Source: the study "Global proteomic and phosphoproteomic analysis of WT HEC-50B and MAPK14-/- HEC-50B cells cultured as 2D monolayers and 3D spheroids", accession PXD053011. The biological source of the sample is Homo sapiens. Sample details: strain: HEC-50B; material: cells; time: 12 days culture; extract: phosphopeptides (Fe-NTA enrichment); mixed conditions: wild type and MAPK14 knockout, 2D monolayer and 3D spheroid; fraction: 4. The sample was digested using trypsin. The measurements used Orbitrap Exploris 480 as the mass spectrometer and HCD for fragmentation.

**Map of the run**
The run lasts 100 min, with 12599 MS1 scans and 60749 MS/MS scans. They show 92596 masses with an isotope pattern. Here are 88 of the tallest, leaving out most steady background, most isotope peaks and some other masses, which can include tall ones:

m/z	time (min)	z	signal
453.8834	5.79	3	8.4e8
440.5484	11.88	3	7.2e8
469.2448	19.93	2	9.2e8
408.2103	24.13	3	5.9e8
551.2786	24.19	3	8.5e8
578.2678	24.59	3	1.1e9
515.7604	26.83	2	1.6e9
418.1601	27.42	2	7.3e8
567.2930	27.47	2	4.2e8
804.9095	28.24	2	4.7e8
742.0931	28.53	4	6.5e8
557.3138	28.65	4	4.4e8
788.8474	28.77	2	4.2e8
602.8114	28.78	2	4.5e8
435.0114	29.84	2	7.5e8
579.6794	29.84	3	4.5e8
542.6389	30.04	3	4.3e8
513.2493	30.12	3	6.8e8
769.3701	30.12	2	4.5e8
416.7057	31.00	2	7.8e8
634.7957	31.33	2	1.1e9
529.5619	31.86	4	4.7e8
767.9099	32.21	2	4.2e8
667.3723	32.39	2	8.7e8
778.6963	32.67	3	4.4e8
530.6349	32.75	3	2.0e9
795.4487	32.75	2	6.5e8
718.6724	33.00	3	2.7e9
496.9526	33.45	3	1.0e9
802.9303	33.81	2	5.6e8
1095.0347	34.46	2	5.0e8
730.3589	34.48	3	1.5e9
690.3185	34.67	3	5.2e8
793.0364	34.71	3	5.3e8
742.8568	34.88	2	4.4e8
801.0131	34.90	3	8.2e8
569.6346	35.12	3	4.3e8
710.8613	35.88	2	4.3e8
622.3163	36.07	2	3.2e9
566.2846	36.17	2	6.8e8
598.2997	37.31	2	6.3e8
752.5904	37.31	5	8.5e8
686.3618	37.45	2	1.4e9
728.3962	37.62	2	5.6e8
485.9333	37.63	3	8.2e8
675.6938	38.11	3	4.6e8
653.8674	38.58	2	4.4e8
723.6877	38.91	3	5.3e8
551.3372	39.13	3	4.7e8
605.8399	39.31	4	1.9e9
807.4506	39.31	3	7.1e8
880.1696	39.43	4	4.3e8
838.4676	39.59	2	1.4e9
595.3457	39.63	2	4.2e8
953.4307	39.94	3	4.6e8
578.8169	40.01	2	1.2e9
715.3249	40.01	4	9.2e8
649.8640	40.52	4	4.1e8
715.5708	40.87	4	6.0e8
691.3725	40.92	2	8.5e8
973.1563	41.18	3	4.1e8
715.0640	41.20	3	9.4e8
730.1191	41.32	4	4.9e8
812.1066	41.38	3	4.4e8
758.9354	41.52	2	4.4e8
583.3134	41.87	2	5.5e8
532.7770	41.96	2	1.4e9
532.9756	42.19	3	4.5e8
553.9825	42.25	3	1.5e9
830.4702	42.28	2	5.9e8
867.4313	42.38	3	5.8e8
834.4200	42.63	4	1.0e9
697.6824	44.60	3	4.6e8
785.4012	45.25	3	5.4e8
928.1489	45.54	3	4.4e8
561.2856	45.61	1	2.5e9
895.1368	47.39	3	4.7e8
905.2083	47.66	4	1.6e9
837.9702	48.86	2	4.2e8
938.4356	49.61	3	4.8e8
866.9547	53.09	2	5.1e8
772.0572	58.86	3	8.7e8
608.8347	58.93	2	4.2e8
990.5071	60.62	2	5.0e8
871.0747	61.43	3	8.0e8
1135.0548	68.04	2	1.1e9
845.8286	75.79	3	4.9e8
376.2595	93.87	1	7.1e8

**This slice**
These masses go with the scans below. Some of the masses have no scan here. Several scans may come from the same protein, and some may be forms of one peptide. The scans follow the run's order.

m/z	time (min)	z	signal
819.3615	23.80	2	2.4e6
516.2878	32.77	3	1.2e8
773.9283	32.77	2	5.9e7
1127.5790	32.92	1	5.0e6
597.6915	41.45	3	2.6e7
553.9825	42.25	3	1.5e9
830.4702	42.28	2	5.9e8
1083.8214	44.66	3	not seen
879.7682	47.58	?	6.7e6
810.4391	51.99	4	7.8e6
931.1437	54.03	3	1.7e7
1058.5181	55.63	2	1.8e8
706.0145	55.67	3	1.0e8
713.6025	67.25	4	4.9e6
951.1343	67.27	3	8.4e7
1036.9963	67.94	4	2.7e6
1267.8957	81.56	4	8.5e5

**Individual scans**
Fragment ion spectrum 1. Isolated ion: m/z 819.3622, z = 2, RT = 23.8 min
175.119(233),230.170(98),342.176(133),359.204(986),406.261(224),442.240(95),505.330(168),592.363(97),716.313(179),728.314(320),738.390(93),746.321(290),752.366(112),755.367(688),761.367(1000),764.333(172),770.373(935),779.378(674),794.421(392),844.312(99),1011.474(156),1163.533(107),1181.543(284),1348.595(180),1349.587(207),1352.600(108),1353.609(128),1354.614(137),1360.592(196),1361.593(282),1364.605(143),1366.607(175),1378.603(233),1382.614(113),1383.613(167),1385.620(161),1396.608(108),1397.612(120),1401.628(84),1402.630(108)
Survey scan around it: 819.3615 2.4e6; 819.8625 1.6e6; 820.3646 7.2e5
Peaks accounted for:
  175.12 y(1)
  342.18 y(3)-NH3
  359.20 y(3)
  406.26 b(1)
  442.24 y(4)-H3PO4
  505.33 b(2)
  592.36 b(3)
  746.32 y(7)-H3PO4
  770.37 parent-H3PO4++
  794.42 b(5)
  1011.47 b(7)
  1181.54 b(9)-H3PO4
Top hit: [TMTpro]-TVSSDGC[Carbamidomethyl]ST[Phospho]PSR
Probability correct: 95%
Protein: TP53-binding protein 1 (TP53BP1, Q12888)

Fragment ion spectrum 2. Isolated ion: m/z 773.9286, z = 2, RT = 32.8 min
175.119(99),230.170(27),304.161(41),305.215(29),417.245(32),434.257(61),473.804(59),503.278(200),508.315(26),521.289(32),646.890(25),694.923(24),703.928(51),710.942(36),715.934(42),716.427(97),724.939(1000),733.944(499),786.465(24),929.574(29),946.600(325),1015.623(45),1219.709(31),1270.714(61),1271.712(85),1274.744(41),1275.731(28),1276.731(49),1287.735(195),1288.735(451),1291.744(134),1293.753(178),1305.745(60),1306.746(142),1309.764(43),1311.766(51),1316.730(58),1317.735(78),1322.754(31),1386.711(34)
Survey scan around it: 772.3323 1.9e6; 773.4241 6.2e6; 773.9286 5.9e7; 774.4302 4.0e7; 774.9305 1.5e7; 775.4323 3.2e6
Peaks accounted for:
  175.12 y(1)
  304.16 y(2)
  305.22 intact tag
  417.25 y(3)
  434.26 b(1)
  473.80 y(5)++
  503.28 b(2)-H3PO4
  508.32 y(6)-H3PO4++
  724.94 parent-H3PO4++
  929.57 y(5)-NH3
  946.60 y(5)
  1015.62 y(6)-H3PO4
Top hit: [TMTpro]-ES[Phospho]PK[TMTpro]LER
Probability correct: 99%
Protein: Heat shock protein 105 kDa (HSPH1, Q92598)

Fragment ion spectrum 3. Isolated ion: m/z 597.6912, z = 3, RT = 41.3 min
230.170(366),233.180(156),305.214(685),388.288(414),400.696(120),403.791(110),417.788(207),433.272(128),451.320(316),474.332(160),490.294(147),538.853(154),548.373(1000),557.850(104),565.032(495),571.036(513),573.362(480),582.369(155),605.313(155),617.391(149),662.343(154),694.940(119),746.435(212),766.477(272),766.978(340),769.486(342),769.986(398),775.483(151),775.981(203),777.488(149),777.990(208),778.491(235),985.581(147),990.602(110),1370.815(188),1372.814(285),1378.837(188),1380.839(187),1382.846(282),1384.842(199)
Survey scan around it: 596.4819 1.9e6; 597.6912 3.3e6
Peaks accounted for:
  305.21 intact tag
  417.79 b(2)++
  451.32 y(1)
  474.33 b(3)++
  538.85 b(4)++
  548.37 y(2)
  565.03 parent-H3PO4+++
  573.36 b(5)-H3PO4++
  617.39 y(3)-H3PO4
  746.44 y(4)-H3PO4
Top hit: [TMTpro]-PK[TMTpro]IES[Phospho]PK[TMTpro]
Probability correct: 99%
Protein: Heat shock protein 105 kDa (HSPH1, Q92598)

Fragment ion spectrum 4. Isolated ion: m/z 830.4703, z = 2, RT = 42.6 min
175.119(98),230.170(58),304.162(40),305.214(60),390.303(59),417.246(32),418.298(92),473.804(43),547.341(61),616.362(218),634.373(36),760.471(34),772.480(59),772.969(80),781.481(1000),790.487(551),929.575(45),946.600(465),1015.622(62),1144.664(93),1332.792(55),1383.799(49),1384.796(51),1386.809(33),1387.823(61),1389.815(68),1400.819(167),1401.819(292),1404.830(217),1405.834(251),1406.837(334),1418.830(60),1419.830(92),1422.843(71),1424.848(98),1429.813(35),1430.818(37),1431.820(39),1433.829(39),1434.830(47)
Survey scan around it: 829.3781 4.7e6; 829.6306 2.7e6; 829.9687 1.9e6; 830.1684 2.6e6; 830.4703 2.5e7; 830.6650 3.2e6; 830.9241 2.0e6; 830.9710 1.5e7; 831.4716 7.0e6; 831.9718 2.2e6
Compared with scan 2, this peptide measures about 113.08 Da heavier. The peaks in common include scan 2's y(1), y(2), y(3), y(5) and y(5)++. Moved by the same mass: scan 2's b(1) to 547.34 (b(2) here).
Peaks accounted for:
  175.12 y(1)
  304.16 y(2)
  305.21 intact tag
  390.30 a(1)
  417.25 y(3)
  418.30 b(1)
  473.80 y(5)++
  547.34 b(2)
  616.36 b(3)-H3PO4
  781.48 parent-H3PO4++
  929.58 y(5)-NH3
  946.60 y(5)
  1015.62 y(6)-H3PO4
  1144.66 y(7)-H3PO4
Top hit: [TMTpro]-IES[Phospho]PK[TMTpro]LER
Probability correct: 99%
Protein: Heat shock protein 105 kDa (HSPH1, Q92598)

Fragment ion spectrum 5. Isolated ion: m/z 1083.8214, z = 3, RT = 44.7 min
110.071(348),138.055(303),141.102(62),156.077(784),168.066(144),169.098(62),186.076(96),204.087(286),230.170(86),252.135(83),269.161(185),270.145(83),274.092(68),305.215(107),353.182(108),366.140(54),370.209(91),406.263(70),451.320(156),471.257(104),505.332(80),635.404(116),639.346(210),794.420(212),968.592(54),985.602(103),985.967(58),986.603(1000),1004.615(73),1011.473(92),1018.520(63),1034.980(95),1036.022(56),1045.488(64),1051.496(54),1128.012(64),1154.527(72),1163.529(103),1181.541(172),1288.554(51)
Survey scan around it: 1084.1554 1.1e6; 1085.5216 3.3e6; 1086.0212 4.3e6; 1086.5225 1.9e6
Against scan 1, the neutral mass is about 1611.73 Da heavier. Shared peaks include that scan's b(1), b(2), b(5) and b(7).
Peaks accounted for:
  110.07 H immonium
  156.08 y(1)
  252.14 internal TPA-H2O
  269.16 y(2)
  270.15 internal TPA
  305.22 intact tag
  370.21 y(3)
  406.26 b(1)
  471.26 y(4)
  505.33 b(2)
  639.35 y(6)
  794.42 b(5)
  985.97 y(19)++
  1011.47 b(7)
  1181.54 b(9)-H3PO4
Top hit: [TMTpro]-TVSSDGC[Carbamidomethyl]ST[Phospho]PSREEGGC[Carbamidomethyl]SLASTPATTLH
Probability correct: 60%
Runners-up: [TMTpro]-TVSSDGC[Carbamidomethyl]S[Phospho]TPSREEGGC[Carbamidomethyl]SLASTPATTLH, probability 20%; [TMTpro]-TVSSDGC[Carbamidomethyl]STPSREEGGC[Carbamidomethyl]SLAST[Phospho]PATTLH, probability 5%
Protein: TP53-binding protein 1 (TP53BP1, Q12888)

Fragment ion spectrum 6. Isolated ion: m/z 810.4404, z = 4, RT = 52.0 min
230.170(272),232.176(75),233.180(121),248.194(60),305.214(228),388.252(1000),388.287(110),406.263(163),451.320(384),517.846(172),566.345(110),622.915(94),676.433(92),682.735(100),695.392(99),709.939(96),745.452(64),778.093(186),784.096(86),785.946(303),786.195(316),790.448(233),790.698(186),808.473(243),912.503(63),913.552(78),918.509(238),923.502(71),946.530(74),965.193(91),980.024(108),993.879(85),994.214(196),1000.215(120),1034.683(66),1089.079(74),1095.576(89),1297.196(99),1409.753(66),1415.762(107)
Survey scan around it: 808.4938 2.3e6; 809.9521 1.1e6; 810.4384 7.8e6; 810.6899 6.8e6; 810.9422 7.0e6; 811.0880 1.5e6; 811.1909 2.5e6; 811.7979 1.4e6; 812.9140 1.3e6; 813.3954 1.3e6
Peaks accounted for:
  305.21 intact tag
  451.32 y(1)
  566.35 y(2)
  682.74 y(9)+++
  695.39 y(3)
  785.95 parent-H3PO4++++
  786.20 parent-H3PO4++++ isotope
  808.47 y(4)
  918.51 y(16)+++
  923.50 y(5)
  1095.58 b(8)-H3PO4
Top hit: [TMTpro]-T[Phospho]PNGPNIDK[TMTpro]K[TMTpro]EEDLEDK[TMTpro]
Probability correct: 90%
Protein: Heat shock protein 105 kDa (HSPH1, Q92598)

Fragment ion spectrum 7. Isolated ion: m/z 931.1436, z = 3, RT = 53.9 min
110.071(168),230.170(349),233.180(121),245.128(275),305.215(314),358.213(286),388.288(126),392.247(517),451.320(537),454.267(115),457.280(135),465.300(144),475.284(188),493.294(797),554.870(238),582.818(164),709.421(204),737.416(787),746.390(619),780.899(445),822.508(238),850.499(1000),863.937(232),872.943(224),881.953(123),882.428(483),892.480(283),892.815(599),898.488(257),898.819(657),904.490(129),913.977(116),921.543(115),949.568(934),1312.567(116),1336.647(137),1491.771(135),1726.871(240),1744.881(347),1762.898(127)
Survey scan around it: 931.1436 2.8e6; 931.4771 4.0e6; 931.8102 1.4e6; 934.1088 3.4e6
Peaks accounted for:
  245.13 internal PF
  305.22 intact tag
  358.21 internal PFI
  392.25 b(1)
  451.32 y(1)
  454.27 y(5)++
  457.28 internal PFIV
  465.30 a(2)
  475.28 b(2)-H2O
  493.29 b(2)
  582.82 y(7)++
  709.42 a(4)
  737.42 b(4)
  746.39 y(10)++
  780.90 y(11)-H3PO4++
  822.51 a(5)
  850.50 b(5)
  872.94 y(13)-H3PO4++
  898.49 parent-H3PO4+++
  898.82 parent-H3PO4+++ isotope
  949.57 b(6)
  1491.77 y(10)
  1744.88 y(13)-H3PO4
Top hit: [TMTpro]-STPFIVPSS[Phospho]PTEQEGRQDK[TMTpro]
Probability correct: 95%
Protein: TP53-binding protein 1 (TP53BP1, Q12888)

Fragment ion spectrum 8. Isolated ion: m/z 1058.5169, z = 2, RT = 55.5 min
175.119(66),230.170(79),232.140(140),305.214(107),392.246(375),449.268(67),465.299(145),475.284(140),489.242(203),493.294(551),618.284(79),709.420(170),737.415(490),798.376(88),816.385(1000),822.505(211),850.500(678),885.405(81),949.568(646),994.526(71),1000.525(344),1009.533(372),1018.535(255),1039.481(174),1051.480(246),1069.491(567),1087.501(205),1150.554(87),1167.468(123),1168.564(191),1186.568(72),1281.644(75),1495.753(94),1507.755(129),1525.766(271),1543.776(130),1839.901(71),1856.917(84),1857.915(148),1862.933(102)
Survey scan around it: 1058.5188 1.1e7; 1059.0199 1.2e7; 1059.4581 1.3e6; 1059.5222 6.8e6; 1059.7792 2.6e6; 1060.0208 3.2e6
Against scan 7, this peptide measures about 675.39 Da lighter. The peaks in common include that scan's b(1), b(2), b(4), b(5) and b(6). Moved by the same mass: scan 7's y(10) to 816.39 (y(7) here).
Peaks accounted for:
  175.12 y(1)
  232.14 y(2)
  305.21 intact tag
  392.25 b(1)
  465.30 a(2)
  475.28 b(2)-H2O
  489.24 y(4)
  493.29 b(2)
  618.28 y(5)
  709.42 a(4)
  737.42 b(4)
  798.38 y(7)-H2O
  816.39 y(7)
  822.51 a(5)
  850.50 b(5)
  885.41 y(8)-H3PO4
  949.57 b(6)
  1009.53 parent-H3PO4++
  1069.49 y(10)-H3PO4
  1167.47 y(10)
  1168.56 y(11)-H3PO4
  1281.64 y(12)-H3PO4
  1525.77 y(14)-H3PO4
Top hit: [TMTpro]-STPFIVPSS[Phospho]PTEQEGR
Probability correct: 98%
Protein: TP53-binding protein 1 (TP53BP1, Q12888)

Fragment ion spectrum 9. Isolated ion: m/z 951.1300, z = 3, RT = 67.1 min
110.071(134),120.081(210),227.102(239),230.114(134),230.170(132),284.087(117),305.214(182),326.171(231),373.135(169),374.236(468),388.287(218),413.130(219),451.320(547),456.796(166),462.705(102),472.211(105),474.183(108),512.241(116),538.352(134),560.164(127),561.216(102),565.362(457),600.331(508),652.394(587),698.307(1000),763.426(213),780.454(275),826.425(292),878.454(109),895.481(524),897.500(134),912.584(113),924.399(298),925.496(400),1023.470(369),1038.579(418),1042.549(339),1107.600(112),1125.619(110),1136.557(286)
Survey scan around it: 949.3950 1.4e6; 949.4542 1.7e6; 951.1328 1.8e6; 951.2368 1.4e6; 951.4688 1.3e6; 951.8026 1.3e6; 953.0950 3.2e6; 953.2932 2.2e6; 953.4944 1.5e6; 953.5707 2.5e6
Peaks accounted for:
  120.08 F immonium
  227.10 internal PE
  230.11 internal TQ
  305.21 intact tag
  326.17 internal PEV
  373.14 internal QED
  451.32 y(1)
  472.21 b(1)
  474.18 internal TQED
  565.36 y(2)
  600.33 b(3)-H3PO4
  652.39 y(3)
  698.31 b(3)
  763.43 y(4)-NH3
  780.45 y(4)
  826.43 b(5)-H3PO4
  878.45 y(5)-NH3
  895.48 y(5)
  924.40 b(5)
  925.50 b(6)-H3PO4
  1023.47 b(6)
  1038.58 b(7)-H3PO4
  1042.55 y(6)
  1125.62 b(8)-H3PO4
  1136.56 b(7)
Top hit: [TMTpro]-S[Phospho]PEPEVLSTQEDLFDQSNK[TMTpro]
Probability correct: 90%
Protein: TP53-binding protein 1 (TP53BP1, Q12888)

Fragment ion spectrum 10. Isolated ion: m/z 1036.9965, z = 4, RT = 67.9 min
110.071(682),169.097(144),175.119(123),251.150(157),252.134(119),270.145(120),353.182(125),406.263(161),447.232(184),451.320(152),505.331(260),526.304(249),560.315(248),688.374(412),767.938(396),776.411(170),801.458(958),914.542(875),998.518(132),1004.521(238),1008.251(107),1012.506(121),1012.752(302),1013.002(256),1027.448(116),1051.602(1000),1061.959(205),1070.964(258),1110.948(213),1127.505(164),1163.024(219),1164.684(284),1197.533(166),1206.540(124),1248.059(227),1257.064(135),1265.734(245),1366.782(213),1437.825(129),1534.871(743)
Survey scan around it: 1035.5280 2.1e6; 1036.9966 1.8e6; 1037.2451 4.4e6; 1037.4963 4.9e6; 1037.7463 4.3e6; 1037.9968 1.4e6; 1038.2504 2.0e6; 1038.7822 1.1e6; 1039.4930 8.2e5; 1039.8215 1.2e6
Peaks accounted for:
  110.07 H immonium
  169.10 internal PA
  175.12 y(1)
  251.15 internal LH
  252.13 internal TPA-H2O
  270.15 internal TPA
  406.26 b(1)
  447.23 y(4)
  505.33 b(2)
  526.30 y(9)++
  560.32 y(5)
  688.37 y(6)
  767.94 y(14)++
  776.41 b(5)-H3PO4
  801.46 y(7)
  914.54 y(8)
  1012.51 parent-H3PO4++++
  1012.75 parent-H3PO4++++ isotope
  1013.00 parent-H3PO4++++ 2nd isotope
  1027.45 b(17)-H3PO4++
  1051.60 y(9)
  1070.96 b(18)-H3PO4++
  1110.95 b(18)-H2O++
  1127.51 b(19)-H3PO4++
  1163.02 b(20)-H3PO4++
  1164.68 y(10)
  1206.54 b(21)-H3PO4++
  1257.06 b(22)-H3PO4++
  1265.73 y(11)
  1366.78 y(12)
  1437.83 y(13)
  1534.87 y(14)
Top hit: [TMTpro]-TVS[Phospho]SDGC[Carbamidomethyl]STPSREEGGC[Carbamidomethyl]SLASTPATTLHLLQLSGQR
Probability correct: 40%
Runners-up: [TMTpro]-TVSS[Phospho]DGC[Carbamidomethyl]STPSREEGGC[Carbamidomethyl]SLASTPATTLHLLQLSGQR, probability 35%; [TMTpro]-TVSSDGC[Carbamidomethyl]ST[Phospho]PSREEGGC[Carbamidomethyl]SLASTPATTLHLLQLSGQR, probability 10%; [TMTpro]-TVSSDGC[Carbamidomethyl]S[Phospho]TPSREEGGC[Carbamidomethyl]SLASTPATTLHLLQLSGQR, probability 5%
Protein: TP53-binding protein 1 (TP53BP1, Q12888)

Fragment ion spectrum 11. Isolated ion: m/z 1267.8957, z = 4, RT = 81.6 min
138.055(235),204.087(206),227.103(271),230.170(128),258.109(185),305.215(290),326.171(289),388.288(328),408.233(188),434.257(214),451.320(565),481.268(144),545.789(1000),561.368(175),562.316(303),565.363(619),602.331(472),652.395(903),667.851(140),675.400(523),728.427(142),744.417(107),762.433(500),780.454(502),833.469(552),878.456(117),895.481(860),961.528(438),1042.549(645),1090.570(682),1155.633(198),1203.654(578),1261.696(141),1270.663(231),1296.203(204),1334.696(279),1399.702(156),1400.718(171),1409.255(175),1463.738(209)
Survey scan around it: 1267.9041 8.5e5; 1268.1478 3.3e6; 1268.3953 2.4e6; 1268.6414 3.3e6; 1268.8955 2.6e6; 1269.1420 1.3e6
Relative to scan 9, this peptide measures about 2217.19 Da heavier. Recurring here: scan 9's y(1), y(2), y(3), y(4), y(5) and y(6).
Peaks accounted for:
  227.10 internal PE
  258.11 internal QE
  305.22 intact tag
  326.17 internal PEV
  434.26 b(1)
  451.32 y(1)
  561.37 internal QK[TMTpro]
  562.32 b(2)
  565.36 y(2)
  652.40 y(3)
  675.40 b(3)
  744.42 b(4)-H2O
  762.43 b(4)
  780.45 y(4)
  833.47 b(5)
  878.46 y(5)-NH3
  895.48 y(5)
  961.53 b(6)
  1042.55 y(6)
  1090.57 b(7)
  1155.63 y(7)
  1203.65 b(8)
  1261.70 b(17)++
  1270.66 y(8)
  1296.20 b(18)-H3PO4++
  1334.70 b(9)
  1399.70 y(9)
  1400.72 y(9) isotope
  1409.26 b(20)-H3PO4++
  1463.74 b(10)
Top hit: [TMTpro]-EQLSAQELMESGLQIQK[TMTpro]S[Phospho]PEPEVLSTQEDLFDQSNK[TMTpro]
Probability correct: 90%
Protein: TP53-binding protein 1 (TP53BP1, Q12888)

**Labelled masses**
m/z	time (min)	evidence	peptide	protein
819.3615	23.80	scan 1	[TMTpro]-TVSSDGC[Carbamidomethyl]ST[Phospho]PSR	TP53BP1
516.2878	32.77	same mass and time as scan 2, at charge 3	[TMTpro]-ES[Phospho]PK[TMTpro]LER	HSPH1
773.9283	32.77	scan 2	[TMTpro]-ES[Phospho]PK[TMTpro]LER	HSPH1
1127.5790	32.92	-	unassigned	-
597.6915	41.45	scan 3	[TMTpro]-PK[TMTpro]IES[Phospho]PK[TMTpro]	HSPH1
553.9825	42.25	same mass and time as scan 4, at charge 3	[TMTpro]-IES[Phospho]PK[TMTpro]LER	HSPH1
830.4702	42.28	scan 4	[TMTpro]-IES[Phospho]PK[TMTpro]LER	HSPH1
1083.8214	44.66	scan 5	[TMTpro]-TVSSDGC[Carbamidomethyl]ST[Phospho]PSREEGGC[Carbamidomethyl]SLASTPATTLH (site uncertain)	TP53BP1
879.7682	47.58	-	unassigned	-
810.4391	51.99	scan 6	[TMTpro]-T[Phospho]PNGPNIDK[TMTpro]K[TMTpro]EEDLEDK[TMTpro]	HSPH1
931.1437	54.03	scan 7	[TMTpro]-STPFIVPSS[Phospho]PTEQEGRQDK[TMTpro]	TP53BP1
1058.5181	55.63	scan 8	[TMTpro]-STPFIVPSS[Phospho]PTEQEGR	TP53BP1
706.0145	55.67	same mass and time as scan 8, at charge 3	[TMTpro]-STPFIVPSS[Phospho]PTEQEGR	TP53BP1
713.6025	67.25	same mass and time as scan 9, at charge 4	[TMTpro]-S[Phospho]PEPEVLSTQEDLFDQSNK[TMTpro]	TP53BP1
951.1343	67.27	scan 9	[TMTpro]-S[Phospho]PEPEVLSTQEDLFDQSNK[TMTpro]	TP53BP1
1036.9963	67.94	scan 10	[TMTpro]-TVS[Phospho]SDGC[Carbamidomethyl]STPSREEGGC[Carbamidomethyl]SLASTPATTLHLLQLSGQR (site uncertain)	TP53BP1
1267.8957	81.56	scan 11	[TMTpro]-EQLSAQELMESGLQIQK[TMTpro]S[Phospho]PEPEVLSTQEDLFDQSNK[TMTpro]	TP53BP1

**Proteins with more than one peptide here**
- Scans 1, 5, 7, 8, 9, 10 and 11: 7 peptides of TP53-binding protein 1 (TP53BP1, Q12888). These scans cover residues 277-348 and 372-390 of its 1972 residues.
- Scans 2, 3, 4 and 6: 4 peptides of Heat shock protein 105 kDa (HSPH1, Q92598). These scans cover residues 805-831 of its 858 residues.